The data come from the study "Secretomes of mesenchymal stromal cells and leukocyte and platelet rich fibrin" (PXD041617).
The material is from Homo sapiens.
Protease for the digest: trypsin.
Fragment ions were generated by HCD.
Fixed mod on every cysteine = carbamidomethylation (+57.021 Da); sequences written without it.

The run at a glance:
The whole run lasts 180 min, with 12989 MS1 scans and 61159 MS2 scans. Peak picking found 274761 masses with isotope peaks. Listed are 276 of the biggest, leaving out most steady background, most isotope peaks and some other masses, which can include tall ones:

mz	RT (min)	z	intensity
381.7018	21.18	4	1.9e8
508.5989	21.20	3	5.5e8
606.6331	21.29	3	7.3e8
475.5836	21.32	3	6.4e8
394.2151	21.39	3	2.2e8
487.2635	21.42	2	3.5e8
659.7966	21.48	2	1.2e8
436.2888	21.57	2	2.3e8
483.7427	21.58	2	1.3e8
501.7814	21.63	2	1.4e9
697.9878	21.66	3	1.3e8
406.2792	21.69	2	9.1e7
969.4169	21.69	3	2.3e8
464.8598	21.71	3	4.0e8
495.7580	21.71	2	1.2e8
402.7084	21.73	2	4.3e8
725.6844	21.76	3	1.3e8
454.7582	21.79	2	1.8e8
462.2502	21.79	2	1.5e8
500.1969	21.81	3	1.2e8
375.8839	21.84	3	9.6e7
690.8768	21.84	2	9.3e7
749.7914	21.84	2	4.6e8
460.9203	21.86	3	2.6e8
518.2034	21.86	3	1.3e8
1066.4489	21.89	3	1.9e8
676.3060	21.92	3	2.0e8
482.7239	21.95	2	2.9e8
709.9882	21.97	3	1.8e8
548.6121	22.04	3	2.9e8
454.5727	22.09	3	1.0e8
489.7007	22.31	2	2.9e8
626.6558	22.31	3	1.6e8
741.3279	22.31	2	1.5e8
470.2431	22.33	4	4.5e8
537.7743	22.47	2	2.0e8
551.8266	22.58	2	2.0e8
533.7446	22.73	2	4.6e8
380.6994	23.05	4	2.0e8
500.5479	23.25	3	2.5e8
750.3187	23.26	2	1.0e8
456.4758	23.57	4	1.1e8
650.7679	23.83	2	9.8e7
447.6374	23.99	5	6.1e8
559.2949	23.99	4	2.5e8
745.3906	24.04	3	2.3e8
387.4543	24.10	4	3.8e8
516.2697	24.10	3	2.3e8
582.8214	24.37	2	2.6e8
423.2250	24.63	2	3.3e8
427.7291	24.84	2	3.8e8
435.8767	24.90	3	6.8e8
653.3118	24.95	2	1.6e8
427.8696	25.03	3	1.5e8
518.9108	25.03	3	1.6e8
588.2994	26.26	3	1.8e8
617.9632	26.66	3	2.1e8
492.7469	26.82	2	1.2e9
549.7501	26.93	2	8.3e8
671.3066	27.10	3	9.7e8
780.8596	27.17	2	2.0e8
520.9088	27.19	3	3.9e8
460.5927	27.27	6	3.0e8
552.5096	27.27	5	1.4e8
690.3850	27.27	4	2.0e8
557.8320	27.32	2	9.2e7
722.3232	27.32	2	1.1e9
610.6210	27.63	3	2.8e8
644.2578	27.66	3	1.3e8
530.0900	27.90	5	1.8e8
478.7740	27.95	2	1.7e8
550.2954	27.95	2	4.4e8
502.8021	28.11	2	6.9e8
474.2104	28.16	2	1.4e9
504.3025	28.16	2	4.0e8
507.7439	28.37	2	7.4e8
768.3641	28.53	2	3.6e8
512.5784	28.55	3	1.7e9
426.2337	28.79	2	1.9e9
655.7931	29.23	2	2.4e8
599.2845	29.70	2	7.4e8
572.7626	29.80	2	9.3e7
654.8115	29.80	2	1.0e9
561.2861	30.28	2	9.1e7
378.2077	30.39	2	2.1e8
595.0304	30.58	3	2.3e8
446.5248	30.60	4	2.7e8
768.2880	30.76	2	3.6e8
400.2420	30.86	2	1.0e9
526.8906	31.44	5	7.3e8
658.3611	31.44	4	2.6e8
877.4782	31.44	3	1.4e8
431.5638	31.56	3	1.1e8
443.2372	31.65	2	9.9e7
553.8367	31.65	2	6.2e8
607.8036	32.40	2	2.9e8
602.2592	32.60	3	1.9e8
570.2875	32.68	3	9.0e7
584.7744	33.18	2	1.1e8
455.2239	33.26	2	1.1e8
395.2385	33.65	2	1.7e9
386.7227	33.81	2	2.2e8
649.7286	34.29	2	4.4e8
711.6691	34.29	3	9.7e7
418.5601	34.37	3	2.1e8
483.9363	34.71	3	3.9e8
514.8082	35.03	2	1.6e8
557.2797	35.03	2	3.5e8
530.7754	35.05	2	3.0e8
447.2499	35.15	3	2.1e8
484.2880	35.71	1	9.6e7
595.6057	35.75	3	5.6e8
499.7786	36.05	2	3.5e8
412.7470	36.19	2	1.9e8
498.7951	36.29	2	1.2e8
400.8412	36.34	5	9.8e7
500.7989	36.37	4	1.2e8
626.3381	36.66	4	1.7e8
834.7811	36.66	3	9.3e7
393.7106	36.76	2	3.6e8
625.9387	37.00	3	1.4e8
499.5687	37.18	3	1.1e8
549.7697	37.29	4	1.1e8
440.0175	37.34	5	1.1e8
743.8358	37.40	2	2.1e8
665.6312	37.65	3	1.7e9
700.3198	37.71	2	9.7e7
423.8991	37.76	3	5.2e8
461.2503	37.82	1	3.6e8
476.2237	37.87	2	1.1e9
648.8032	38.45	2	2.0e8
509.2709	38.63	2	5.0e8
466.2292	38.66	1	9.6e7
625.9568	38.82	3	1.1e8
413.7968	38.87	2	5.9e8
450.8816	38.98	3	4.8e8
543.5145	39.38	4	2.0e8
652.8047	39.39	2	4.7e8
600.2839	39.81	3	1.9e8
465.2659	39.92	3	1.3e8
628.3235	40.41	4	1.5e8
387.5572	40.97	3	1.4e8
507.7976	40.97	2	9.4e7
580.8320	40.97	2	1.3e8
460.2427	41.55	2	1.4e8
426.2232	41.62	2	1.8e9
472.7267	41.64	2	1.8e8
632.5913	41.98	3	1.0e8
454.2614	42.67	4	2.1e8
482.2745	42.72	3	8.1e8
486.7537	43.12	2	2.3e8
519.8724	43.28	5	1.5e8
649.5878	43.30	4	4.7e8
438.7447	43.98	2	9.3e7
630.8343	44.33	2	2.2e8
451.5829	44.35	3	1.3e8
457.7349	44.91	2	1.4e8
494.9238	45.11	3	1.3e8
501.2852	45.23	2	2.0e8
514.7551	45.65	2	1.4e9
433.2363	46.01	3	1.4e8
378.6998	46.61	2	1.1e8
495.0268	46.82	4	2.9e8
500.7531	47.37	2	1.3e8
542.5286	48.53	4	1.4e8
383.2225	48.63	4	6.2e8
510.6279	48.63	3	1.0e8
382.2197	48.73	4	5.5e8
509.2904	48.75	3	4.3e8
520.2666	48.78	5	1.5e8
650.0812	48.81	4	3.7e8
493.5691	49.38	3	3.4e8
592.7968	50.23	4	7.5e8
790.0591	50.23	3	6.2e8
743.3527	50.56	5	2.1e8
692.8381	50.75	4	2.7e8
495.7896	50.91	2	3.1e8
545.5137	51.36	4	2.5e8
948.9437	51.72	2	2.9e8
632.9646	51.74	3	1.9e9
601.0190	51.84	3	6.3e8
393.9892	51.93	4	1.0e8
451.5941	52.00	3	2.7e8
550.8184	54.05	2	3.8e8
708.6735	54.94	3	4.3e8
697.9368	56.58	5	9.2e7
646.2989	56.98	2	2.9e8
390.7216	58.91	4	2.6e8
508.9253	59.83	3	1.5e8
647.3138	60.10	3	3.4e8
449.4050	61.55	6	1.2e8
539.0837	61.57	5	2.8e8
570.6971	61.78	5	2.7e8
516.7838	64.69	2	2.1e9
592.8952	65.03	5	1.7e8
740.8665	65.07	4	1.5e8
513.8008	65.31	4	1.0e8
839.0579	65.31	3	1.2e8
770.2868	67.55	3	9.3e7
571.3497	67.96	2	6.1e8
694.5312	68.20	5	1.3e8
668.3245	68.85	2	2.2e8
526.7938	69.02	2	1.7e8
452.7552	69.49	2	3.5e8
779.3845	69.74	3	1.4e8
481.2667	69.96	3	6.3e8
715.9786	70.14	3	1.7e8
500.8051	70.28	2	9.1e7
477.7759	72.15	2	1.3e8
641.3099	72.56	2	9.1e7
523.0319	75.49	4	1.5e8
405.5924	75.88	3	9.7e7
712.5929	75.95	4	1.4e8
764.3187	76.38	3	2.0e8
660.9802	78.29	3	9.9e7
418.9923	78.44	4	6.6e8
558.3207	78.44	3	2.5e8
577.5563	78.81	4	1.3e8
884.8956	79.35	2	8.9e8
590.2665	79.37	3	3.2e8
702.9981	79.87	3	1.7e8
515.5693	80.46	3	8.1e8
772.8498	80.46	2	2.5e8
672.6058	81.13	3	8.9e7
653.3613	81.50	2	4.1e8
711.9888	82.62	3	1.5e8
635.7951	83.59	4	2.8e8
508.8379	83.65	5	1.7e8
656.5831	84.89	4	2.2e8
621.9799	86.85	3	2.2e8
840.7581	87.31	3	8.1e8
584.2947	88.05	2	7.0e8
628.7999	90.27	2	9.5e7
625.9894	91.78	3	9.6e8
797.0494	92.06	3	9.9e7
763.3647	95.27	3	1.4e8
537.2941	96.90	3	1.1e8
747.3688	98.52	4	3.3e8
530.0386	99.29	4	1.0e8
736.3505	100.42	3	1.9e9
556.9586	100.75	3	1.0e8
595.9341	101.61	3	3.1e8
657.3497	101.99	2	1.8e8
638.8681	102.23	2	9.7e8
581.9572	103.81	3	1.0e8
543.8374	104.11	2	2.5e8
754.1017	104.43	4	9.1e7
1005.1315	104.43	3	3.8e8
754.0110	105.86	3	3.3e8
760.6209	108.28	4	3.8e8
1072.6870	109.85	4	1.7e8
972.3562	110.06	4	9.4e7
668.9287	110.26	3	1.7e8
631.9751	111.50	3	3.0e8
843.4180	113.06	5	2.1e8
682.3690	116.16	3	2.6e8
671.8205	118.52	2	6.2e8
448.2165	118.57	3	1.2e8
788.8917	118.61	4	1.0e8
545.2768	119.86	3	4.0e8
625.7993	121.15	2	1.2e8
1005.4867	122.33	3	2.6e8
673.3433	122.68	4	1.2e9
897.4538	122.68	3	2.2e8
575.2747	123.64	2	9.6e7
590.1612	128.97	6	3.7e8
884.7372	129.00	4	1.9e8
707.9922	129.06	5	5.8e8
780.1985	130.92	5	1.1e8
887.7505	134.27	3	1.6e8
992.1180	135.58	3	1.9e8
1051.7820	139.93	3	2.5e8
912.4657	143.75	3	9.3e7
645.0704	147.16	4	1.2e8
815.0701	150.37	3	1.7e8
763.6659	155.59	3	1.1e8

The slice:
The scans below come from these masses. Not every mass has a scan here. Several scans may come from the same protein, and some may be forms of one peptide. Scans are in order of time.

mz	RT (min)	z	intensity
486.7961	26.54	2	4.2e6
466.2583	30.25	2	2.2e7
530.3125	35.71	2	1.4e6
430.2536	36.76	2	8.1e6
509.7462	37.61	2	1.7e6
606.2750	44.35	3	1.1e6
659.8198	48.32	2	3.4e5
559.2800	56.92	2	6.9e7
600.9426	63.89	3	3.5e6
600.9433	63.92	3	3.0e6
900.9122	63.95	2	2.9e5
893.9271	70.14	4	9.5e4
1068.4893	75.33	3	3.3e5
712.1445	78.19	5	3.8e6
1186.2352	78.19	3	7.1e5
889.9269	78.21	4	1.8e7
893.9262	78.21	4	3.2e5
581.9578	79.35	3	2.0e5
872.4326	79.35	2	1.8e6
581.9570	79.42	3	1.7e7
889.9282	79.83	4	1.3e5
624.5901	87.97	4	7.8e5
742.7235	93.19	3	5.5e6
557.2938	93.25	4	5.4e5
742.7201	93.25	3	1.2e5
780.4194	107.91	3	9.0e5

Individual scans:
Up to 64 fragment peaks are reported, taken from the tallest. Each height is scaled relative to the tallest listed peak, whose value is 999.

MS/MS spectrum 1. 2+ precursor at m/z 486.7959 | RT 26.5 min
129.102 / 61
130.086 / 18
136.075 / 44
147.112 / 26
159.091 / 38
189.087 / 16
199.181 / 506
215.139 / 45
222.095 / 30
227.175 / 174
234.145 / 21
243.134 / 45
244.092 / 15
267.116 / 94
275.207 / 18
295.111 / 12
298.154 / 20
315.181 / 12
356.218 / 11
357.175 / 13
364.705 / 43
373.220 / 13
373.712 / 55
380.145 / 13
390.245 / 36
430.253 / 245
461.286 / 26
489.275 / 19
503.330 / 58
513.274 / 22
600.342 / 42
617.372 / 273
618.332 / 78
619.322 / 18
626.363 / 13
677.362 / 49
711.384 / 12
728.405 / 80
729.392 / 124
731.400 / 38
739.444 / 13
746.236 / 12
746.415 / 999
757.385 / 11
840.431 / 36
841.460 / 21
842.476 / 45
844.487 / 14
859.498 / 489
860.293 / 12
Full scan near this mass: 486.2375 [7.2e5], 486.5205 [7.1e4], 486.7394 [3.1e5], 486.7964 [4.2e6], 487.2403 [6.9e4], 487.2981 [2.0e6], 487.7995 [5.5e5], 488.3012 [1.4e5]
Peak annotations: 129.102: y1-18, 130.086: y1-17, 147.112: y1, 199.181: a2, 215.139: int(LE-28), 227.175: b2, 234.145: y2, 243.134: int(LE), 244.092: int(EN), 356.218: b3, 357.175: int(LEN), 364.705: y6-18^2, 373.220: y3-17, 373.712: y6^2, 390.245: y3, 430.253: y7^2, 503.330: y4, 513.274: int(ENLR), 600.342: y5-17, 617.372: y5, 728.405: y6-18, 729.392: y6-17, 739.444: b6, 746.415: y6, 842.476: y7-17, 859.498: y7
Proposed peptide: ILENLRSK
Certainty: 0.99
Protein: Fibrinogen beta chain (FGB, P02675)

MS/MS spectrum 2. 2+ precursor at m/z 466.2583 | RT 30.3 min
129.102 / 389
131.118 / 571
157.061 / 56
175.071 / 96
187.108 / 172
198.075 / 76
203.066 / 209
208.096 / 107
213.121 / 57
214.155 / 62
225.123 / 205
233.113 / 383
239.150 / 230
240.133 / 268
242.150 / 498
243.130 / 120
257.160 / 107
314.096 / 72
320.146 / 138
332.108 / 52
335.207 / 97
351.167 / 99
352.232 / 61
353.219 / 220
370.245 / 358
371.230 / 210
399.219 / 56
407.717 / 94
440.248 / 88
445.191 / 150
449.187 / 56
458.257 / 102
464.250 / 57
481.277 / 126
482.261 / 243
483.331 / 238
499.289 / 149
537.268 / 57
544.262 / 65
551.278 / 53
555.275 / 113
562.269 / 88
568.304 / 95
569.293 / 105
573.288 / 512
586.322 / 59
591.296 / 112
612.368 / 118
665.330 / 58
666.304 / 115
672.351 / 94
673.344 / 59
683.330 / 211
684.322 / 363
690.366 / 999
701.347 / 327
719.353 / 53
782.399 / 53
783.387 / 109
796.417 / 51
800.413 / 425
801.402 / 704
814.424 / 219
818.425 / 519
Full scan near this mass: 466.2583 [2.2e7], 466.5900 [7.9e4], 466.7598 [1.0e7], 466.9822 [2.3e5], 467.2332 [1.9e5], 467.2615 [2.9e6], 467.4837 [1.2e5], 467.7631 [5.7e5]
Peak annotations: 175.071: int(SD-28), 203.066: int(SD), 214.155: a2, 225.123: b2-17, 233.113: y2, 242.150: b2, 257.160: int(QK), 314.096: int(ESD-18), 320.146: y3, 332.108: int(ESD), 352.232: b3-18, 353.219: b3-17, 370.245: b3, 371.230: int(KLE), 407.717: b7^2, 445.191: int(LESD), 449.187: y4, 458.257: int(KLES), 483.331: b4, 499.289: int(QKLE), 544.262: y5-18, 562.269: y5, 612.368: b5, 672.351: y6-18, 673.344: y6-17, 690.366: y6, 796.417: b7-18, 800.413: y7-18, 801.402: y7-17, 814.424: b7, 818.425: y7
Proposed peptide: IQKLESDV
Certainty: 0.99
Protein: Fibrinogen beta chain (FGB, P02675)

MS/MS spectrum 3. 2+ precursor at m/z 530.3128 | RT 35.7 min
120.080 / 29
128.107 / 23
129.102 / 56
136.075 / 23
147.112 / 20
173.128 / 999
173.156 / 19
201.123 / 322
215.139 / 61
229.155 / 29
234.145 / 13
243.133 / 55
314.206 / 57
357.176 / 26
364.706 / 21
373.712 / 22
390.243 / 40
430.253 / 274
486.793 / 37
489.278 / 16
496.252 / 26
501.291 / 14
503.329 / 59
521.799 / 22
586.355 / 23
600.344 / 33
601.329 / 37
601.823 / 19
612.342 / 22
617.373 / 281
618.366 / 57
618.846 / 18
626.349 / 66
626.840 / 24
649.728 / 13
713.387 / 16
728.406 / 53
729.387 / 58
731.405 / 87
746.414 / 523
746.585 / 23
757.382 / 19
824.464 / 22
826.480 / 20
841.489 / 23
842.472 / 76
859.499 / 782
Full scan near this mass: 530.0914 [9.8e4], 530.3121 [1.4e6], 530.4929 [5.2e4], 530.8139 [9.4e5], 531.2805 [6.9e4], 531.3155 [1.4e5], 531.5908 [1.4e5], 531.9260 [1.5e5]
Compared with scan 1, this peptide measures about 87.03 Da heavier. Recurring here: that scan's y2, y3, y4, y5, y6, y6^2, y7 and y7^2. Moved by the same mass: scan 1's b2 to 314.206 (b3 here), b6 to 826.480 (b7 here).
Peak annotations: 129.102: y1-18, 147.112: y1, 173.128: a2, 201.123: b2, 215.139: int(LE-28), 234.145: y2, 243.133: int(LE), 314.206: b3, 357.176: int(LEN), 364.706: y6-18^2, 373.712: y6^2, 390.243: y3, 430.253: y7^2, 486.793: y8^2, 503.329: y4, 521.799: p-17^2, 600.344: y5-17, 617.373: y5, 728.406: y6-18, 729.387: y6-17, 746.414: y6, 826.480: b7, 841.489: y7-18, 842.472: y7-17, 859.499: y7
Proposed peptide: SILENLRSK
Certainty: 0.99
Protein: Fibrinogen beta chain (FGB, P02675)

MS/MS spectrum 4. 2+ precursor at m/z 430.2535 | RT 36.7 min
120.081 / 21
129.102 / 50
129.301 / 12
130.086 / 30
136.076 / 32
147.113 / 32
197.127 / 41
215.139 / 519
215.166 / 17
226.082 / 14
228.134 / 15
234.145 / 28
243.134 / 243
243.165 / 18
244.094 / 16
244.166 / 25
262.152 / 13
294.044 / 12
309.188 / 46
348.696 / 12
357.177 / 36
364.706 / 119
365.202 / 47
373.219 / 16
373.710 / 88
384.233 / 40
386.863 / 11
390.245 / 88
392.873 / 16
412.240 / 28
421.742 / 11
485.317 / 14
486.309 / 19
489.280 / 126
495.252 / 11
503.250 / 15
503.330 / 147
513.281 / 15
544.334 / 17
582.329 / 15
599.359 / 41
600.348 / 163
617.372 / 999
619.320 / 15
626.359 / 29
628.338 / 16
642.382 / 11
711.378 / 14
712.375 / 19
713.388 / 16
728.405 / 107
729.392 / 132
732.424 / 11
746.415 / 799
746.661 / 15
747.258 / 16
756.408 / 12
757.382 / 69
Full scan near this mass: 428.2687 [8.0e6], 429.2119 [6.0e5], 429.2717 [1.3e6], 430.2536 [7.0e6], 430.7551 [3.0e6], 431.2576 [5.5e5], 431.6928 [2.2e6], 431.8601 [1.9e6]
Against scan 1, the neutral mass is about 113.08 Da lighter. Recurring here: that scan's y1, y2, y3, y4, y5, y6 and y6^2. Moved by the same mass: scan 1's b3 to 243.134 (b2 here), b6 to 626.359 (b5 here).
Peak annotations: 129.102: y1-18, 130.086: y1-17, 147.113: y1, 215.139: a2, 226.082: int(EN-18), 228.134: int(NL), 234.145: y2, 243.134: b2, 243.165: y4-18^2, 244.094: int(EN), 309.188: y5^2, 357.177: b3, 364.706: y6-18^2, 365.202: y6-17^2, 373.219: y3-17, 373.710: y6^2, 384.233: int(NLR), 390.245: y3, 421.742: p-17^2, 485.317: y4-18, 486.309: y4-17, 503.330: y4, 513.281: int(ENLR), 599.359: y5-18, 600.348: y5-17, 617.372: y5, 626.359: b5, 713.388: b6, 728.405: y6-18, 729.392: y6-17, 746.415: y6
Proposed peptide: LENLRSK
Certainty: 0.99
Protein: Fibrinogen beta chain (FGB, P02675)

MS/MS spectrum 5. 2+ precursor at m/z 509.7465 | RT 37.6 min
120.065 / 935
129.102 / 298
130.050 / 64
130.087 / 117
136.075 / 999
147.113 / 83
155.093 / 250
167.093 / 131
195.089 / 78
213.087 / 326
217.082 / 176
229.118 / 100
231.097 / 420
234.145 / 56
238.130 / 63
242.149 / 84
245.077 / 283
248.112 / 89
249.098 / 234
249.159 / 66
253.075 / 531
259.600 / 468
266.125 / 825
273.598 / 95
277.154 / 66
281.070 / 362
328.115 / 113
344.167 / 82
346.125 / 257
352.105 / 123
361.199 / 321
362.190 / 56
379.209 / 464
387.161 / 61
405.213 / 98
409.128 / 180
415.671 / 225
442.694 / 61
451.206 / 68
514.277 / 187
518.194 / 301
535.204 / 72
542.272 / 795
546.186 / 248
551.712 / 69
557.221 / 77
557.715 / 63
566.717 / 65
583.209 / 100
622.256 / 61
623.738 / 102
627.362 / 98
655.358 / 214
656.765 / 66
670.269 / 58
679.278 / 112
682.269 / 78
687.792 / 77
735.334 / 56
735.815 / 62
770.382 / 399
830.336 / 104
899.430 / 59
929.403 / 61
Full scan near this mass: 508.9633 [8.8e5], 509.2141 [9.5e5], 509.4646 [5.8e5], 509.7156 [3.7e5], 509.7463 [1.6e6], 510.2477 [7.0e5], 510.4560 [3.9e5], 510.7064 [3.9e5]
Peak annotations: 120.065: y1, 136.075: imm(Y), 217.082: int(DE-28), 229.118: int(ID), 231.097: y2-18, 238.130: a2, 242.149: int(QL), 245.077: int(DE), 248.112: b2-18, 249.098: b2-17, 249.159: int(LY-28), 266.125: b2, 277.154: int(LY), 346.125: y3-18, 361.199: b3-18, 379.209: b3, 405.213: int(QLY), 514.277: a4, 542.272: b4, 627.362: a5, 655.358: b5, 770.382: b6, 899.430: b7
Proposed peptide: HQLYIDET
Certainty: 0.99
Protein: Fibrinogen beta chain (FGB, P02675)

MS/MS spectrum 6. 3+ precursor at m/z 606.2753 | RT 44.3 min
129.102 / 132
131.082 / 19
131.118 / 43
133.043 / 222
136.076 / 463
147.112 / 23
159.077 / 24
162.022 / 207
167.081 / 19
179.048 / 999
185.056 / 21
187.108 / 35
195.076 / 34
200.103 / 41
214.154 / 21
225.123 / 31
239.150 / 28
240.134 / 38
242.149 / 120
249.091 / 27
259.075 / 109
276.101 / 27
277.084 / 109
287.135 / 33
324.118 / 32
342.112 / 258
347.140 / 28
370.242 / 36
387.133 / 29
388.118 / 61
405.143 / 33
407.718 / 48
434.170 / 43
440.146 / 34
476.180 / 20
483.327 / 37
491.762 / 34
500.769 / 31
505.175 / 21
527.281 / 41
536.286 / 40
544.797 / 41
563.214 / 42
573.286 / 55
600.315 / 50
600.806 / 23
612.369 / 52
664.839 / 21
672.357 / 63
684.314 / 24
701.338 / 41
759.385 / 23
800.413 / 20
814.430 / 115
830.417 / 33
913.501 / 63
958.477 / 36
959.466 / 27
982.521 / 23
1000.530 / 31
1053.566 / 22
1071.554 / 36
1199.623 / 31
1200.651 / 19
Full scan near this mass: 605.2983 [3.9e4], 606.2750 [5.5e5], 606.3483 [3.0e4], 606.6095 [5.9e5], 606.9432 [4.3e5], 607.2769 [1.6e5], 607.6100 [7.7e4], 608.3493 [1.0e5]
Against scan 2, the neutral mass is about 885.30 Da heavier. The peaks in common include scan 2's b2, b3, b4, b5, b7 and b7^2.
Peak annotations: 131.082: int(SA-28), 133.043: imm(C(cam)), 136.076: imm(Y), 159.077: int(SA), 179.048: y1, 187.108: int(VS), 200.103: int(AQ), 214.154: a2, 225.123: b2-17, 242.149: b2, 249.091: int(M[+15.9949]E-28), 259.075: int(M[+15.9949]E-18), 276.101: int(QM[+15.9949]), 277.084: int(M[+15.9949]E), 287.135: int(SAQ), 342.112: y2, 347.140: int(AQM[+15.9949]), 370.242: b3, 387.133: int(QM[+15.9949]E-18), 405.143: int(QM[+15.9949]E), 407.718: b7^2, 434.170: int(SAQM[+15.9949]), 440.146: int(M[+15.9949]EY), 476.180: int(AQM[+15.9949]E), 483.327: b4, 491.762: b9-18^2, 500.769: b9^2, 527.281: b10-18^2, 536.286: b10^2, 600.315: b11^2, 612.369: b5, 814.430: b7, 913.501: b8, 982.521: b9-18, 1000.530: b9, 1053.566: b10-18, 1071.554: b10, 1199.623: b11
Proposed peptide: IQKLESDVSAQM[+15.9949]EYC
Certainty: 0.99
Protein: Fibrinogen beta chain (FGB, P02675)

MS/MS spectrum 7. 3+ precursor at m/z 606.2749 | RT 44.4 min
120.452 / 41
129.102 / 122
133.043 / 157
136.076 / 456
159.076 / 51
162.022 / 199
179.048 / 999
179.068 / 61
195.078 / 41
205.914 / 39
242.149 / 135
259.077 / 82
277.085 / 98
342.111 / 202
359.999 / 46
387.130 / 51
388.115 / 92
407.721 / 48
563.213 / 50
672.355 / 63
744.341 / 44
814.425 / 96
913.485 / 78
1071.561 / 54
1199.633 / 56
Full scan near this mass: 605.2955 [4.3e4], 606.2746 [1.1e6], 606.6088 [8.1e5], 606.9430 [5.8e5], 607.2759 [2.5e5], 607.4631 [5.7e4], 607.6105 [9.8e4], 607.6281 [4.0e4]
The same precursor as scan 6 and at about the same time. Shared peaks include scan 6's b2, b7, b7^2, b8, b10, b11, y1 and y2.
Peak annotations: 133.043: imm(C(cam)), 136.076: imm(Y), 159.076: int(SA), 179.048: y1, 242.149: b2, 277.085: int(M[+15.9949]E), 342.111: y2, 407.721: b7^2, 814.425: b7, 913.485: b8, 1071.561: b10, 1199.633: b11
Proposed peptide: IQKLESDVSAQM[+15.9949]EYC
Certainty: 0.99
Protein: Fibrinogen beta chain (FGB, P02675)

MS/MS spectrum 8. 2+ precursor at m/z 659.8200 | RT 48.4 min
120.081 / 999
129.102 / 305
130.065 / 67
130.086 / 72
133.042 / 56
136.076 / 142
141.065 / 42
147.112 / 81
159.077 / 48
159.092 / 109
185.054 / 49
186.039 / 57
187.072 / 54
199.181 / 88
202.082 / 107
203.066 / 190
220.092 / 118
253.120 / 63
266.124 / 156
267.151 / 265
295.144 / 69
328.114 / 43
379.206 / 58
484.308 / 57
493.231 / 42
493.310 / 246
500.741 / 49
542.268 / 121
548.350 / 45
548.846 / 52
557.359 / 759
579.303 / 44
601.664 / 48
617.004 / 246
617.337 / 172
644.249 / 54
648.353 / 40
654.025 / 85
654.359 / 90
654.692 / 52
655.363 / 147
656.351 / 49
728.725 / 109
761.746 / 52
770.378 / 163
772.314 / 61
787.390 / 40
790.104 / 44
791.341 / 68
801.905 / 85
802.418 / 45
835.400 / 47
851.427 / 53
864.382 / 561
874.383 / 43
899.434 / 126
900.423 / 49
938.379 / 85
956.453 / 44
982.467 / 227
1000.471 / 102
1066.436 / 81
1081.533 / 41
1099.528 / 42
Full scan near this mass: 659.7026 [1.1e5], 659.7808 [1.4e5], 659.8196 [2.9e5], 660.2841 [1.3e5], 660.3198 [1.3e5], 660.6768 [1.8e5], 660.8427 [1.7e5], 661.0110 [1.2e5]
Relative to scan 5, this peptide measures about 300.15 Da heavier. Recurring here: that scan's b2, b3, b4, b5, b6 and b7.
Peak annotations: 136.076: imm(Y), 202.082: y2-18, 203.066: y2-17, 220.092: y2, 266.124: b2, 379.206: b3, 500.741: b8^2, 542.268: b4, 655.363: b5, 770.378: b6, 899.434: b7, 982.467: b8-18, 1000.471: b8, 1081.533: b9-18, 1099.528: b9
Proposed peptide: HQLYIDETVNS
Certainty: 0.99
Protein: Fibrinogen beta chain (FGB, P02675)

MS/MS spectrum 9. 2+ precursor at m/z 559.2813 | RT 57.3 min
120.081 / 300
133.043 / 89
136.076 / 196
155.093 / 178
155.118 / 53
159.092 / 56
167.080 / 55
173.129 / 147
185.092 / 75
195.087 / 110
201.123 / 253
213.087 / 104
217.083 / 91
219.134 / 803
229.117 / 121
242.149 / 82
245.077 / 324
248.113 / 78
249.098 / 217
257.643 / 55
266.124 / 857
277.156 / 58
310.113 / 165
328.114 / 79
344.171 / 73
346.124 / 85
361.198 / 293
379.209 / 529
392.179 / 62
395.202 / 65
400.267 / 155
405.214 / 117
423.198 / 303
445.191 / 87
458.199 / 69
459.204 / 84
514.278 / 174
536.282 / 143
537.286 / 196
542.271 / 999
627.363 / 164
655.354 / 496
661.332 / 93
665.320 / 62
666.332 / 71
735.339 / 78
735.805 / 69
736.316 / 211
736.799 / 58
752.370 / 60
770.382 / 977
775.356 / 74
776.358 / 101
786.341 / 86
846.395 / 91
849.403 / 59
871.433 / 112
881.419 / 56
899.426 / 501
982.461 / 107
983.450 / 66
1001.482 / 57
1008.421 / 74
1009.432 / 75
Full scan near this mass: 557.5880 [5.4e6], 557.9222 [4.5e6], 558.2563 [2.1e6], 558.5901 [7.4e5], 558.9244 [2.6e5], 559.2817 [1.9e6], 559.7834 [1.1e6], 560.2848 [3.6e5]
Compared with scan 5, this peptide measures about 99.07 Da heavier. Shared peaks include that scan's b2, b3, b4, b5, b6 and b7. Moved by the same mass: scan 5's y1 to 219.134 (y2 here).
Peak annotations: 136.076: imm(Y), 201.123: y2-18, 217.083: int(DE-28), 219.134: y2, 229.117: int(ID), 242.149: int(QL), 245.077: int(DE), 248.113: b2-18, 249.098: b2-17, 266.124: b2, 277.156: int(LY), 328.114: int(DET-18), 346.124: int(DET), 361.198: b3-18, 379.209: b3, 392.179: int(YID), 405.214: int(QLY), 445.191: y4-18, 514.278: a4, 542.271: b4, 627.363: a5, 655.354: b5, 752.370: b6-18, 770.382: b6, 871.433: a7, 881.419: b7-18, 899.426: b7, 982.461: b8-18, 983.450: b8-17
Proposed peptide: HQLYIDETV
Certainty: 0.99
Protein: Fibrinogen beta chain (FGB, P02675)

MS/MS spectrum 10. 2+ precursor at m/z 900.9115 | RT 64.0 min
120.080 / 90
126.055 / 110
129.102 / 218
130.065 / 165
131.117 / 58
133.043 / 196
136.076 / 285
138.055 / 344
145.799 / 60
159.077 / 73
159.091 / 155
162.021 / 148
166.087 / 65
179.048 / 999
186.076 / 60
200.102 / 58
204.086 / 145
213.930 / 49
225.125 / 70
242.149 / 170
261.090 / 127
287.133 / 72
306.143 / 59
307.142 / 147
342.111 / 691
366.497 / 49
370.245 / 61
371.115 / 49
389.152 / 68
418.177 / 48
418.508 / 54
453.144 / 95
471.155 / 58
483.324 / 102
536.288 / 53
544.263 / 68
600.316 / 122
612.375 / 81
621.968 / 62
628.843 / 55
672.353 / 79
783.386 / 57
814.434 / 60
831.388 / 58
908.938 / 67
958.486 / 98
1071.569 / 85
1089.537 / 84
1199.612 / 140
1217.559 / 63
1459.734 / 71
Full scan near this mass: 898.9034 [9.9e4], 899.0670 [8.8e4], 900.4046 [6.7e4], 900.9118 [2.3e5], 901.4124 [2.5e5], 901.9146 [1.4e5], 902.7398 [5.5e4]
Compared with scan 7, the neutral mass is about 15.99 Da lighter. Shared peaks include that scan's b2, b7, b10, b11, y1 and y2.
Peak annotations: 133.043: imm(C(cam)), 136.076: imm(Y), 159.077: int(SA), 179.048: y1, 200.102: int(AQ), 225.125: b2-17, 242.149: b2, 261.090: int(ME), 287.133: int(SAQ), 342.111: y2, 370.245: b3, 389.152: int(QME), 418.177: int(SAQM), 453.144: y3-18, 471.155: y3, 483.324: b4, 536.288: b10^2, 600.316: b11^2, 612.375: b5, 814.434: b7, 1071.569: b10, 1199.612: b11, 1459.734: b13
Proposed peptide: IQKLESDVSAQMEYC
Certainty: 0.99
Protein: Fibrinogen beta chain (FGB, P02675)

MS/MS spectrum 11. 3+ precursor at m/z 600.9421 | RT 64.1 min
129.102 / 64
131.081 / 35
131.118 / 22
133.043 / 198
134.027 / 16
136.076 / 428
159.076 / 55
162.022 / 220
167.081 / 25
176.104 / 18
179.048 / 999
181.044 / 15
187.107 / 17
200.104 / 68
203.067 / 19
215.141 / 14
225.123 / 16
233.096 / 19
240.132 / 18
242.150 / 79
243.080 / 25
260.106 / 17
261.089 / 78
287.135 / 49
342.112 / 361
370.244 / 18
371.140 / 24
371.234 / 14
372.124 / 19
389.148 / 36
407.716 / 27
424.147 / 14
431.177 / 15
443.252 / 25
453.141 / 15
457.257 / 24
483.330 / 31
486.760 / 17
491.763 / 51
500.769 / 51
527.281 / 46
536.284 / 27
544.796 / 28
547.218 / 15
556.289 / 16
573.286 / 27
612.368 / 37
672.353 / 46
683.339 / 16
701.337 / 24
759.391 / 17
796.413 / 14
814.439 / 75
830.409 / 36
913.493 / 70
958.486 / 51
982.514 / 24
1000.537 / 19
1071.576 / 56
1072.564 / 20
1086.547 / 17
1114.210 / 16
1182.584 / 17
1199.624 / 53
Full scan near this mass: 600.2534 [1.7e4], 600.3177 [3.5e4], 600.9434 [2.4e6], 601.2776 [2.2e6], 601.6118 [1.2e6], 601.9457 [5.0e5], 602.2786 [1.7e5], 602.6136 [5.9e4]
The same neutral mass as scan 10, at another charge and at about the same time. Shared peaks include that scan's b4, b5, b7, b10, b10^2, b11, y1 and y2.
Peak annotations: 131.081: int(SA-28), 133.043: imm(C(cam)), 136.076: imm(Y), 159.076: int(SA), 179.048: y1, 187.107: int(VS), 200.104: int(AQ), 203.067: int(SD), 225.123: b2-17, 233.096: int(ME-28), 242.150: b2, 243.080: int(ME-18), 260.106: int(QM), 261.089: int(ME), 287.135: int(SAQ), 342.112: y2, 370.244: b3, 371.140: int(QME-18), 389.148: int(QME), 407.716: b7^2, 431.177: int(ESDV), 453.141: y3-18, 457.257: b8^2, 483.330: b4, 491.763: b9-18^2, 500.769: b9^2, 527.281: b10-18^2, 536.284: b10^2, 612.368: b5, 796.413: b7-18, 814.439: b7, 913.493: b8, 982.514: b9-18, 1000.537: b9, 1071.576: b10, 1182.584: b11-17, 1199.624: b11
Proposed peptide: IQKLESDVSAQMEYC
Certainty: 0.99
Protein: Fibrinogen beta chain (FGB, P02675)

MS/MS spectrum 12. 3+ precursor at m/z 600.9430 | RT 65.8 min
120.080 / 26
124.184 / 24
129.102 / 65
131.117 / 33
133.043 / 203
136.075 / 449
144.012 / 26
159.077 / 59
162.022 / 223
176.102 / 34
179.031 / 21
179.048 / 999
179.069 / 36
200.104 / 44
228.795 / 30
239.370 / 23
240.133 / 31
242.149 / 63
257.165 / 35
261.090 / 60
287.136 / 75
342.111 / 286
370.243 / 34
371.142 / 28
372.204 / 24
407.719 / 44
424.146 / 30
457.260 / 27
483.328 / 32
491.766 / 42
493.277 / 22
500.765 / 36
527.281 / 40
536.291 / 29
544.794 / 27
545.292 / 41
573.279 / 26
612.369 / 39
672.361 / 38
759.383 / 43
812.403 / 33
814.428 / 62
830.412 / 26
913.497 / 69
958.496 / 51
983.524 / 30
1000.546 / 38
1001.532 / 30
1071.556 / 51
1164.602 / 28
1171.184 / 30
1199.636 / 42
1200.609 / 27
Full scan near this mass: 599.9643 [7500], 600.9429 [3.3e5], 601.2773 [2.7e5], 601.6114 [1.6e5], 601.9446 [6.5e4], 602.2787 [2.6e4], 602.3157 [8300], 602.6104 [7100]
The same neutral mass as scan 10, at another charge, but 2 min later. Shared peaks include that scan's b4, b5, b7, b10, b10^2, b11, y1 and y2.
Peak annotations: 133.043: imm(C(cam)), 136.075: imm(Y), 159.077: int(SA), 179.048: y1, 200.104: int(AQ), 242.149: b2, 261.090: int(ME), 287.136: int(SAQ), 342.111: y2, 370.243: b3, 407.719: b7^2, 457.260: b8^2, 483.328: b4, 491.766: b9-18^2, 500.765: b9^2, 527.281: b10-18^2, 536.291: b10^2, 612.369: b5, 814.428: b7, 913.497: b8, 1000.546: b9, 1071.556: b10, 1199.636: b11
Proposed peptide: IQKLESDVSAQMEYC
Certainty: 0.99
Protein: Fibrinogen beta chain (FGB, P02675)

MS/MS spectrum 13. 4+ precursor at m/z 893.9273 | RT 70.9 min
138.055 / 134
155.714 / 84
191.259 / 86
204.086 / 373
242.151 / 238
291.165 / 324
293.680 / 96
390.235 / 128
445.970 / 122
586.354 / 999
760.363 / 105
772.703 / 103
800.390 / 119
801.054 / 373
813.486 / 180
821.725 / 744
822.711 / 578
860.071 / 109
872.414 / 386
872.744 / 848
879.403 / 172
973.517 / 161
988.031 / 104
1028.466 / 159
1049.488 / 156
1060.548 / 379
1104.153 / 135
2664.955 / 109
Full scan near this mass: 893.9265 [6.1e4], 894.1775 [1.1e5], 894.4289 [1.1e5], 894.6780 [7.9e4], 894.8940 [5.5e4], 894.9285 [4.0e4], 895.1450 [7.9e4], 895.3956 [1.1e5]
Peak annotations: 242.151: b2, 291.165: y3, 293.680: y6^2, 390.235: y4, 586.354: y6, 813.486: y8, 973.517: y9, 1028.466: b17^2, 1049.488: y18^2, 1060.548: y10
Proposed peptide: IQKLESDVSAQM[+15.9949]EYCRTPCTVSCNIPVVSGK
Certainty: 0.90
Protein: Fibrinogen beta chain (FGB, P02675)

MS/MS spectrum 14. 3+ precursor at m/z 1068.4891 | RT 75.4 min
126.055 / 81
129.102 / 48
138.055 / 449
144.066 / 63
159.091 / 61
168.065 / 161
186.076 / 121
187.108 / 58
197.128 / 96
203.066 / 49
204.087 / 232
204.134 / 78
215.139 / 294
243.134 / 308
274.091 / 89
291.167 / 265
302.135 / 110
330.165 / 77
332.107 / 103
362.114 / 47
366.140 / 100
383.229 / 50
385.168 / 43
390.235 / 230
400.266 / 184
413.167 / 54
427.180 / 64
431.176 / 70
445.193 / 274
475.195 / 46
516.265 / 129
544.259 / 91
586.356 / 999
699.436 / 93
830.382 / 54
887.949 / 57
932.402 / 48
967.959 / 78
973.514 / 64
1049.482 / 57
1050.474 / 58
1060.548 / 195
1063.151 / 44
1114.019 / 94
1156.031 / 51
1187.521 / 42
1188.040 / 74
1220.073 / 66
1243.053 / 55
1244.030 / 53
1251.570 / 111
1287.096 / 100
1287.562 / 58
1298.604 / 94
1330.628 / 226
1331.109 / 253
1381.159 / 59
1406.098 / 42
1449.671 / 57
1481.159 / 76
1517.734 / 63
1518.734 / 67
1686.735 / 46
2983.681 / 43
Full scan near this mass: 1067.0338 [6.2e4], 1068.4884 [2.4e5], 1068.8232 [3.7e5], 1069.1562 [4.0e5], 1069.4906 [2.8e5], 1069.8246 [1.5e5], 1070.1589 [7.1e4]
Compared with scan 13, this peptide measures about 369.23 Da lighter. The peaks in common include scan 13's y3, y4, y6, y9, y10 and y18^2.
Peak annotations: 129.102: y1-18, 187.108: y2-17, 197.128: int(PV), 203.066: int(SD), 204.134: y2, 215.139: a2, 243.134: b2, 291.167: y3, 302.135: int(SDV), 330.165: b3, 332.107: int(ESD), 362.114: int(SCN), 383.229: int(PVVS), 390.235: y4, 427.180: b4-18, 431.176: int(ESDV), 445.193: b4, 475.195: int(SCNI), 516.265: a5, 544.259: b5, 586.356: y6, 699.436: y7, 830.382: b8, 887.949: y16^2, 967.959: y17^2, 973.514: y9, 1049.482: y18^2, 1060.548: y10, 1114.019: y19^2, 1187.521: y20^2, 1243.053: y21-17^2, 1251.570: y21^2, 1287.096: y22^2, 1481.159: y26^2, 1517.734: y14, 1518.734: y14+i, 1686.735: b14
Proposed peptide: LESDVSAQM[+15.9949]EYCRTPCTVSCNIPVVSGK
Certainty: 0.99
Protein: Fibrinogen beta chain (FGB, P02675)

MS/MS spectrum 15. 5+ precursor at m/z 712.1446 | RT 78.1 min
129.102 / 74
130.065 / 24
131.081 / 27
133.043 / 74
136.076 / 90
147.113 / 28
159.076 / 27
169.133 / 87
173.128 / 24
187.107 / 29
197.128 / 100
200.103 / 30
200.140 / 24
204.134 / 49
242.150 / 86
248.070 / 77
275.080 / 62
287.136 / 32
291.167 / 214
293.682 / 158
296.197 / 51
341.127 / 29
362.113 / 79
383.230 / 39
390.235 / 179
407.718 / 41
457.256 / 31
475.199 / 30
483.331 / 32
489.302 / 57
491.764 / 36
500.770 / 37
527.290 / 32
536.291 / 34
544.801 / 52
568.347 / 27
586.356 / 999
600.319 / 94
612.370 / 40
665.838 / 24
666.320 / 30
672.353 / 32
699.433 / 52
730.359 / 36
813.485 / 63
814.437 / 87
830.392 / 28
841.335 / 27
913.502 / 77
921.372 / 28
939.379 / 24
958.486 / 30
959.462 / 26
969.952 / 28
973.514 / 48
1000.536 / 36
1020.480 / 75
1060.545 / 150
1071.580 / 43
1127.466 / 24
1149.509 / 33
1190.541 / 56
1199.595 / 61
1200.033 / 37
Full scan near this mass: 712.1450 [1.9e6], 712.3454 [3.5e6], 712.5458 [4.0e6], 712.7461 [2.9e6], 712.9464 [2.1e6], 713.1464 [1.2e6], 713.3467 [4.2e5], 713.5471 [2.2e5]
Against scan 13, this peptide measures about 15.99 Da lighter. The peaks in common include that scan's b2, y3, y4, y6, y6^2, y8, y9 and y10. Moved by the same mass, divided by the ion's charge: that scan's b17^2 to 1020.480.
Peak annotations: 129.102: y1-18, 131.081: int(SA-28), 133.043: imm(C(cam)), 136.076: imm(Y), 147.113: y1, 159.076: int(SA), 169.133: int(PV-28), 187.107: y2-17, 197.128: int(PV), 200.103: int(AQ), 204.134: y2, 242.150: b2, 248.070: int(SC), 275.080: int(CN), 287.136: int(SAQ), 291.167: y3, 293.682: y6^2, 296.197: int(PVV), 362.113: int(SCN), 383.230: int(PVVS), 390.235: y4, 407.718: b7^2, 457.256: b8^2, 475.199: int(SCNI), 483.331: b4, 489.302: y5, 491.764: b9-18^2, 500.770: b9^2, 536.291: b10^2, 568.347: y6-18, 586.356: y6, 600.319: b11^2, 612.370: b5, 665.838: b12^2, 699.433: y7, 730.359: b13^2, 813.485: y8, 814.437: b7, 913.502: b8, 959.462: y17-17^2, 969.952: b16^2, 973.514: y9, 1000.536: b9, 1020.480: b17^2, 1060.545: y10, 1071.580: b10, 1190.541: b20-18^2
Proposed peptide: IQKLESDVSAQMEYCRTPCTVSCNIPVVSGK
Certainty: 0.99
Protein: Fibrinogen beta chain (FGB, P02675)

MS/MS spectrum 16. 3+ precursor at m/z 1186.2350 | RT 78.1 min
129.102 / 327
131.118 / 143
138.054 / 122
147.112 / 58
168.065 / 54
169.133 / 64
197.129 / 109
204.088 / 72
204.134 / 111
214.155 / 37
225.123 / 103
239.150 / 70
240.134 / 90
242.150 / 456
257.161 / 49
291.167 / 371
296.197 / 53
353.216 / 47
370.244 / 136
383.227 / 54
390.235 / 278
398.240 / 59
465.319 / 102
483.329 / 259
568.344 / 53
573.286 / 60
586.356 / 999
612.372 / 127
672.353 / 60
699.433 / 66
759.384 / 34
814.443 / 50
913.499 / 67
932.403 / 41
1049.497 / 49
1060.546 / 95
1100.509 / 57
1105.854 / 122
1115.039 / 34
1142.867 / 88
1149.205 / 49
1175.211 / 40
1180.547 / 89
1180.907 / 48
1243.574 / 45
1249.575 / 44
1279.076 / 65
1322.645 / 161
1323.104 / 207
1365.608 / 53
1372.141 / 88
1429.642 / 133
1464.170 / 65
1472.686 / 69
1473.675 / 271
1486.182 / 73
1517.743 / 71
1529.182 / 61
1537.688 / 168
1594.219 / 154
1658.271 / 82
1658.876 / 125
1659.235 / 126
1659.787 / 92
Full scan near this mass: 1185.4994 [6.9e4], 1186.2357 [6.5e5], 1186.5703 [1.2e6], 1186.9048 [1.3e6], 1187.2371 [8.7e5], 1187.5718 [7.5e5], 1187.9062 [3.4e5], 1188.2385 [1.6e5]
Same neutral mass as scan 15, at another charge and at about the same time. The peaks in common include scan 15's b8, y1, y2, y3, y4, y6, y7 and y10.
Peak annotations: 129.102: y1-18, 147.112: y1, 169.133: int(PV-28), 197.129: int(PV), 204.134: y2, 214.155: a2, 225.123: b2-17, 242.150: b2, 257.161: int(QK), 291.167: y3, 296.197: int(PVV), 353.216: b3-17, 370.244: b3, 383.227: int(PVVS), 390.235: y4, 398.240: y8-18^2, 465.319: b4-18, 483.329: b4, 568.344: y6-18, 586.356: y6, 612.372: b5, 699.433: y7, 759.384: y14^2, 913.499: b8, 1049.497: y18^2, 1060.546: y10, 1105.854: y29^3, 1180.547: p-17^3, 1243.574: y21^2, 1279.076: y22^2, 1372.141: y24^2, 1429.642: b24^2, 1464.170: y26-18^2, 1486.182: b25^2, 1517.743: y14, 1529.182: y27-17^2, 1537.688: y27^2, 1594.219: y28^2, 1658.271: y29^2
Proposed peptide: IQKLESDVSAQMEYCRTPCTVSCNIPVVSGK
Certainty: 0.99
Protein: Fibrinogen beta chain (FGB, P02675)

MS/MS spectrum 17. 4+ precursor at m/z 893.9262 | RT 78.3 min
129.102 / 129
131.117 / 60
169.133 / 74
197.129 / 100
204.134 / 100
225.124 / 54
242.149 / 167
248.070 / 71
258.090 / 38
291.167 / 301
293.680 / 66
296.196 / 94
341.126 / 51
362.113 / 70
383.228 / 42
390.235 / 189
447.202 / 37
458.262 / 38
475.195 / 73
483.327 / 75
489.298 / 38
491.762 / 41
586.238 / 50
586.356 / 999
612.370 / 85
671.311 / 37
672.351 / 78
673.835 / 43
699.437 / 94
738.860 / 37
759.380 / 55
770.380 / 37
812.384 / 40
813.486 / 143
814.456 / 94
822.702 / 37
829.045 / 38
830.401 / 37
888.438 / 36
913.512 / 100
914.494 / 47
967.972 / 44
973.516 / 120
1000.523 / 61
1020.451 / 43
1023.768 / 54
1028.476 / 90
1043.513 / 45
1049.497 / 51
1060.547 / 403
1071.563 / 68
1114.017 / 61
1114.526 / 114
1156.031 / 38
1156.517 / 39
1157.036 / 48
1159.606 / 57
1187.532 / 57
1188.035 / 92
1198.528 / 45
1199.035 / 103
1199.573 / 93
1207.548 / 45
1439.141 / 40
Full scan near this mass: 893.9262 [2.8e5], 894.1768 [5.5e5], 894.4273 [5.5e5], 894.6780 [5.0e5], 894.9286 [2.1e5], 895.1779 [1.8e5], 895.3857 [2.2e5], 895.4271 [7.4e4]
The same precursor as scan 13, but 7 min later. Recurring here: that scan's y3, y4, y6, y6^2, y8, y9, y10 and y18^2.
Peak annotations: 129.102: y1-18, 169.133: int(PV-28), 197.129: int(PV), 204.134: y2, 225.124: b2-17, 242.149: b2, 248.070: int(SC), 258.090: int(PC), 291.167: y3, 293.680: y6^2, 296.196: int(PVV), 362.113: int(SCN), 383.228: int(PVVS), 390.235: y4, 458.262: int(KLES), 475.195: int(SCNI), 483.327: b4, 489.298: y5, 491.762: b9-18^2, 586.356: y6, 612.370: b5, 673.835: b12^2, 699.437: y7, 759.380: y14^2, 813.486: y8, 913.512: b8, 967.972: y17^2, 973.516: y9, 1000.523: b9, 1028.476: b17^2, 1043.513: y10-17, 1049.497: y18^2, 1060.547: y10, 1071.563: b10, 1114.017: y19^2, 1114.526: y19^2+i, 1157.036: b19^2, 1159.606: y11, 1187.532: y20^2, 1188.035: y20^2+i, 1198.528: b20-18^2, 1199.035: b20-17^2, 1207.548: b20^2
Proposed peptide: IQKLESDVSAQM[+15.9949]EYCRTPCTVSCNIPVVSGK
Certainty: 0.99
Protein: Fibrinogen beta chain (FGB, P02675)

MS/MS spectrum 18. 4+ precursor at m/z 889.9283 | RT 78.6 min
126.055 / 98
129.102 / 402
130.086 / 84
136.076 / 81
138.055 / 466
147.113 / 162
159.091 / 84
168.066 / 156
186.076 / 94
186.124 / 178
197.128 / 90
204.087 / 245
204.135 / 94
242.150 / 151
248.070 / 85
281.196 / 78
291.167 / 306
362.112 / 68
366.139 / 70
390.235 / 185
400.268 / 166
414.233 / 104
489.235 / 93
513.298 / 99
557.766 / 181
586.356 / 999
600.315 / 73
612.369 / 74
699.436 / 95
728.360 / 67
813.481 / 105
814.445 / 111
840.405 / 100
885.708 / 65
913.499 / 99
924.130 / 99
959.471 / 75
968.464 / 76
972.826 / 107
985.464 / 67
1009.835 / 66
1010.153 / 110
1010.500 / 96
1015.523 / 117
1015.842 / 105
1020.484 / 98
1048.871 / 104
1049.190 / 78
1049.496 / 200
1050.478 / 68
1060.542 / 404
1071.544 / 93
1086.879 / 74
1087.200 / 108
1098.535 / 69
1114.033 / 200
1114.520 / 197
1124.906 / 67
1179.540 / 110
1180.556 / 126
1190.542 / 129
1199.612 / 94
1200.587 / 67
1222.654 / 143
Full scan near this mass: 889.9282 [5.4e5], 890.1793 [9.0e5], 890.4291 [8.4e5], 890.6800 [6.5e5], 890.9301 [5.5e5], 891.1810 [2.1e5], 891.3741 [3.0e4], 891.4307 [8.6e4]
Same neutral mass as scan 16, in a different charge state and at about the same time. Shared peaks include that scan's y1, y2, y3, y4, y6, y7, y10 and y18^2.
Peak annotations: 129.102: y1-18, 130.086: y1-17, 136.076: imm(Y), 147.113: y1, 186.124: y2-18, 197.128: int(PV), 204.135: y2, 242.150: b2, 248.070: int(SC), 291.167: y3, 362.112: int(SCN), 390.235: y4, 586.356: y6, 600.315: b11^2, 612.369: b5, 699.436: y7, 813.481: y8, 913.499: b8, 1020.484: b17^2, 1049.496: y18^2, 1060.542: y10, 1114.033: y19^2, 1179.540: y20^2, 1190.542: b20-18^2, 1199.612: b11
Proposed peptide: IQKLESDVSAQMEYCRTPCTVSCNIPVVSGK
Certainty: 0.99
Protein: Fibrinogen beta chain (FGB, P02675)

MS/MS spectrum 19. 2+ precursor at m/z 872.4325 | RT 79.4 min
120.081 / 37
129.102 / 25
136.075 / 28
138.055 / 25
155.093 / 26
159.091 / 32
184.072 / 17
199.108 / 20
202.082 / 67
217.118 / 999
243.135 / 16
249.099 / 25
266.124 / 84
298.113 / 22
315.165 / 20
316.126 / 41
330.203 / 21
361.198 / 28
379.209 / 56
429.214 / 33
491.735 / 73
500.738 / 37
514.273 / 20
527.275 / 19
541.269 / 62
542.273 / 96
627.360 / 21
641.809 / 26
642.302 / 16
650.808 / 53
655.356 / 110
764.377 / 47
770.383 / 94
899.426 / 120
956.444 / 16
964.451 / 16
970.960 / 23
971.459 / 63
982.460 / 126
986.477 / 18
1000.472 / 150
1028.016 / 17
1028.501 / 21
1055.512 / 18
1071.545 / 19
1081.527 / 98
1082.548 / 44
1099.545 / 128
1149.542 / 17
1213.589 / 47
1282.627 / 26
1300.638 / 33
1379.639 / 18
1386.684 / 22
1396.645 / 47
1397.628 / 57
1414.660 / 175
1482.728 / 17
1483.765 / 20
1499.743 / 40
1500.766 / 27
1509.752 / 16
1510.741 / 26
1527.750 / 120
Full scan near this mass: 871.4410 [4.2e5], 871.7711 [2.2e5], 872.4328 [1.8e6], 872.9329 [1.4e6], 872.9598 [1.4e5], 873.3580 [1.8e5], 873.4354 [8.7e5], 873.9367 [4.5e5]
Against scan 8, the neutral mass is about 425.22 Da heavier. Recurring here: scan 8's b3, b4, b5, b6, b7, b8, b8^2 and b9.
Peak annotations: 136.075: imm(Y), 184.072: int(NS-18), 199.108: y2-18, 202.082: int(NS), 217.118: y2, 249.099: b2-17, 266.124: b2, 298.113: int(NSN-18), 315.165: int(TVN), 316.126: int(NSN), 330.203: y3, 361.198: b3-18, 379.209: b3, 491.735: b8-18^2, 500.738: b8^2, 514.273: a4, 541.269: b9-18^2, 542.273: b4, 627.360: a5, 641.809: b11-18^2, 642.302: b11-17^2, 650.808: b11^2, 655.356: b5, 764.377: b13^2, 770.383: b6, 899.426: b7, 982.460: b8-18, 1000.472: b8, 1071.545: a9, 1081.527: b9-18, 1099.545: b9, 1213.589: b10, 1396.645: b12-18, 1397.628: b12-17, 1414.660: b12, 1499.743: a13, 1527.750: b13
Proposed peptide: HQLYIDETVNSNIPT
Certainty: 0.99
Protein: Fibrinogen beta chain (FGB, P02675)

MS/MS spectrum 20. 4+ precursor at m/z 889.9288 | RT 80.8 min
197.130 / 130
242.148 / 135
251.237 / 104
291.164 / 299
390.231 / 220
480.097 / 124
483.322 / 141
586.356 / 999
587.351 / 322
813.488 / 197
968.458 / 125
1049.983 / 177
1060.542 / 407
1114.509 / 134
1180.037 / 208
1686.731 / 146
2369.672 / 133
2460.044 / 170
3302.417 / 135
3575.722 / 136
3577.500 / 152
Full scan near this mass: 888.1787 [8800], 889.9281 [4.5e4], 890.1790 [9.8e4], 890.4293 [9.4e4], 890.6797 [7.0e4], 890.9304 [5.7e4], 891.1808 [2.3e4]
Same neutral mass as scan 15, at another charge, but 3 min later. The peaks in common include scan 15's b2, b4, y3, y4, y6, y8 and y10.
Peak annotations: 242.148: b2, 291.164: y3, 390.231: y4, 483.322: b4, 586.356: y6, 813.488: y8, 1060.542: y10
Proposed peptide: IQKLESDVSAQMEYCRTPCTVSCNIPVVSGK
Certainty: 0.60
Protein: Fibrinogen beta chain (FGB, P02675), if the peptide is right

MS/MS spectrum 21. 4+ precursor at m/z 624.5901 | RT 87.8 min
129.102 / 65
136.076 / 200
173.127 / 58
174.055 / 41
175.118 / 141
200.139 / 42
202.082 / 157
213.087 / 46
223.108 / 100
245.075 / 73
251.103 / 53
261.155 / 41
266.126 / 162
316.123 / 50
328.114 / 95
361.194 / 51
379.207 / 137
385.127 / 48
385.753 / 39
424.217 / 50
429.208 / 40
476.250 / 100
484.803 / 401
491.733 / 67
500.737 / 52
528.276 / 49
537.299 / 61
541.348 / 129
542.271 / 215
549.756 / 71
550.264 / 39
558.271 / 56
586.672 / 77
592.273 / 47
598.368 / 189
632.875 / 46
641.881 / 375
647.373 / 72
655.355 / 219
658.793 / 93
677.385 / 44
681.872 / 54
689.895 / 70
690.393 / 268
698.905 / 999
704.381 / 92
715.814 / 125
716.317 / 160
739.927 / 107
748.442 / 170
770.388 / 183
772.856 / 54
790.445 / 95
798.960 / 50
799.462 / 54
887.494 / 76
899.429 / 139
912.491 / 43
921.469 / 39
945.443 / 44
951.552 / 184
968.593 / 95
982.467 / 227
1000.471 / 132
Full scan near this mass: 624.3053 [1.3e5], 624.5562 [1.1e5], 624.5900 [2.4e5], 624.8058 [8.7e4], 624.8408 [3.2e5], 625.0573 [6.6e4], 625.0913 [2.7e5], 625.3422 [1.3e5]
Compared with scan 19, the neutral mass is about 751.48 Da heavier. The peaks in common include scan 19's b2, b3, b4, b5, b6, b7, b8 and b8^2. Moved by the same mass: scan 19's y2 to 968.593 (y8 here).
Peak annotations: 136.076: imm(Y), 175.118: y1, 202.082: int(NS), 245.075: int(DE), 266.126: b2, 316.123: int(NSN), 361.194: b3-18, 379.207: b3, 385.753: y6^2, 429.208: int(NSNI), 484.803: y8^2, 491.733: b8-18^2, 500.737: b8^2, 541.348: y9^2, 542.271: b4, 550.264: b9^2, 598.368: y10^2, 632.875: y11-18^2, 641.881: y11^2, 655.355: b5, 689.895: y12-18^2, 690.393: y12-17^2, 698.905: y12^2, 739.927: y13-17^2, 748.442: y13^2, 770.388: b6, 790.445: y14-17^2, 798.960: y14^2, 799.462: y14^2+i, 899.429: b7, 912.491: y16-17^2, 968.593: y8, 982.467: b8-18, 1000.471: b8
Proposed peptide: HQLYIDETVNSNIPTNLRVLR
Certainty: 0.99
Protein: Fibrinogen beta chain (FGB, P02675)

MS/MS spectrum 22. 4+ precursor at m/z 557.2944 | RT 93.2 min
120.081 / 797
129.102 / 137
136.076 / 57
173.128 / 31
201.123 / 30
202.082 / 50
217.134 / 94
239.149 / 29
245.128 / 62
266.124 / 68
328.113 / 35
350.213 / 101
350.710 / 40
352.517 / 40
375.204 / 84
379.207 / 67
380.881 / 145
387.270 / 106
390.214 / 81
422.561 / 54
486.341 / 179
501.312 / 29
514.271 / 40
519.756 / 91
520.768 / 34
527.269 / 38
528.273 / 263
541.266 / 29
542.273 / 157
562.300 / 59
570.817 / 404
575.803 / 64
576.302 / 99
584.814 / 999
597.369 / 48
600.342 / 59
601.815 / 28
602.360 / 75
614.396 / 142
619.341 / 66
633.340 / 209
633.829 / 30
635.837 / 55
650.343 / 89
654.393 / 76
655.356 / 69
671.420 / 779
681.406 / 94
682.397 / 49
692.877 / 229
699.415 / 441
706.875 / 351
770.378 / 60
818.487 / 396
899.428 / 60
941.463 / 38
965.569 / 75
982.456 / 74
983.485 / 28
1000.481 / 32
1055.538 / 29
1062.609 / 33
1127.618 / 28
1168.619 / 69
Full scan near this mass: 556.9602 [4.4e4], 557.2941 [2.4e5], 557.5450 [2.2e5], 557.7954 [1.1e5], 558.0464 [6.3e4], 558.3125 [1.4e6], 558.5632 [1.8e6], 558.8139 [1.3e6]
Compared with scan 21, the neutral mass is about 269.18 Da lighter. Recurring here: scan 21's b2, b3, b4, b5, b6, b7 and b8. Moved by the same mass, divided by the ion's charge: that scan's y8 to 699.415 (y6 here), y8^2 to 350.213 (y6^2 here).
Peak annotations: 136.076: imm(Y), 266.124: b2, 350.213: y6^2, 379.207: b3, 387.270: y3, 501.312: y4, 541.266: b9-18^2, 542.273: b4, 602.360: y5, 655.356: b5, 681.406: y6-18, 682.397: y6-17, 699.415: y6, 770.378: b6, 899.428: b7, 982.456: b8-18, 1000.481: b8, 1127.618: y10
Proposed peptide: HQLYIDETVNSNIPTNLRV
Certainty: 0.99
Protein: Fibrinogen beta chain (FGB, P02675)

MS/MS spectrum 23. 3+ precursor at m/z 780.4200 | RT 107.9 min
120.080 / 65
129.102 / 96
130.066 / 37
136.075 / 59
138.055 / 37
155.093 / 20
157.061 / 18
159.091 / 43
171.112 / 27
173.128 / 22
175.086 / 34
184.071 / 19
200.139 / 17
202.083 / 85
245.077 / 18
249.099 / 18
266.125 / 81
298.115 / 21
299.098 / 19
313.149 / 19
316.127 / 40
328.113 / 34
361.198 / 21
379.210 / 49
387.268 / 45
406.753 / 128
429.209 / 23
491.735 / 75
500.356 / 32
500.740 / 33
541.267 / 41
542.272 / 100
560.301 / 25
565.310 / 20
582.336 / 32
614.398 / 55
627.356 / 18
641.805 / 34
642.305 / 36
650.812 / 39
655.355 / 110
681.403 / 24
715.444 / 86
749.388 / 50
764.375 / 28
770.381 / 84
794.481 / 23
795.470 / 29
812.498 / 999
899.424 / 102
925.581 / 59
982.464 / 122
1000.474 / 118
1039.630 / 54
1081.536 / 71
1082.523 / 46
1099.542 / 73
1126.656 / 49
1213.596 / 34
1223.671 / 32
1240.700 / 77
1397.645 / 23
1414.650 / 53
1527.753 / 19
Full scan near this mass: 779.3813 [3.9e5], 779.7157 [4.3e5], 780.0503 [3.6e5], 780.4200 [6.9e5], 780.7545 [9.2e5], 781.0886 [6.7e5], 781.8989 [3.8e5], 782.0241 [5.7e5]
Relative to scan 22, this peptide measures about 113.09 Da heavier. Shared peaks include that scan's b2, b3, b4, b5, b6, b7 and b8. Shifted by that mass, divided by the ion's charge: that scan's y3 to 500.356 (y4 here), y4 to 614.398 (y5 here), y5 to 715.444 (y6 here), y6 to 812.498 (y7 here), y6^2 to 406.753 (y7^2 here).
Peak annotations: 136.075: imm(Y), 184.071: int(NS-18), 202.083: int(NS), 245.077: int(DE), 249.099: b2-17, 266.125: b2, 298.115: int(NSN-18), 313.149: int(PTN), 316.127: int(NSN), 361.198: b3-18, 379.210: b3, 387.268: y3, 406.753: y7^2, 429.209: int(NSNI), 491.735: b8-18^2, 500.356: y4, 500.740: b8^2, 541.267: b9-18^2, 542.272: b4, 582.336: int(PTNLR), 614.398: y5, 641.805: b11-18^2, 642.305: b11-18^2+i, 650.812: b11^2, 655.355: b5, 681.403: int(PTNLRV), 715.444: y6, 764.375: b13^2, 770.381: b6, 794.481: y7-18, 795.470: y7-17, 812.498: y7, 899.424: b7, 925.581: y8, 982.464: b8-18, 1000.474: b8, 1039.630: y9, 1081.536: b9-18, 1082.523: b9-17, 1099.542: b9, 1126.656: y10, 1223.671: y11-17, 1240.700: y11, 1414.650: b12, 1527.753: b13
Proposed peptide: HQLYIDETVNSNIPTNLRVL
Certainty: 0.99
Protein: Fibrinogen beta chain (FGB, P02675)

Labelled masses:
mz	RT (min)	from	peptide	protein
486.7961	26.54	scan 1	ILENLRSK	FGB
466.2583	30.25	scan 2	IQKLESDV	FGB
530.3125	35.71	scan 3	SILENLRSK	FGB
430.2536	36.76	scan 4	LENLRSK	FGB
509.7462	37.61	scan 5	HQLYIDET	FGB
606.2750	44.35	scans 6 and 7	IQKLESDVSAQM[+15.9949]EYC	FGB
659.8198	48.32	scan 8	HQLYIDETVNS	FGB
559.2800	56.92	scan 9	HQLYIDETV	FGB
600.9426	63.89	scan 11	IQKLESDVSAQMEYC	FGB
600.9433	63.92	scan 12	IQKLESDVSAQMEYC	FGB
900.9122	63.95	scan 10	IQKLESDVSAQMEYC	FGB
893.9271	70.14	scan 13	IQKLESDVSAQM[+15.9949]EYCRTPCTVSCNIPVVSGK	FGB
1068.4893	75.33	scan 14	LESDVSAQM[+15.9949]EYCRTPCTVSCNIPVVSGK	FGB
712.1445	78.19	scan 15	IQKLESDVSAQMEYCRTPCTVSCNIPVVSGK	FGB
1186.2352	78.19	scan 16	IQKLESDVSAQMEYCRTPCTVSCNIPVVSGK	FGB
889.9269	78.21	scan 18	IQKLESDVSAQMEYCRTPCTVSCNIPVVSGK	FGB
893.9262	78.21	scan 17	IQKLESDVSAQM[+15.9949]EYCRTPCTVSCNIPVVSGK	FGB
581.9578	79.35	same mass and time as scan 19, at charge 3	HQLYIDETVNSNIPT	FGB
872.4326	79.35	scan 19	HQLYIDETVNSNIPT	FGB
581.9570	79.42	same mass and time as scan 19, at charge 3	HQLYIDETVNSNIPT	FGB
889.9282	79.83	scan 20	IQKLESDVSAQMEYCRTPCTVSCNIPVVSGK (uncertain)	FGB, if the peptide is right
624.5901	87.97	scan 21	HQLYIDETVNSNIPTNLRVLR	FGB
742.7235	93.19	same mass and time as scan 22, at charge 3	HQLYIDETVNSNIPTNLRV	FGB
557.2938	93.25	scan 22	HQLYIDETVNSNIPTNLRV	FGB
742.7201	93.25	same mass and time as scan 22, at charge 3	HQLYIDETVNSNIPTNLRV	FGB
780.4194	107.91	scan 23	HQLYIDETVNSNIPTNLRVL	FGB

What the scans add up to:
- Scans 1, 2, 3, 4, 5, 6, 7, 8, 9, 10, 11, 12, 13, 14, 15, 16, 17, 18, 19, 21, 22 and 23: 14 peptides of Fibrinogen beta chain (FGB, P02675). These scans cover residues 179-239 of its 491 residues. Scan 20 may belong here too.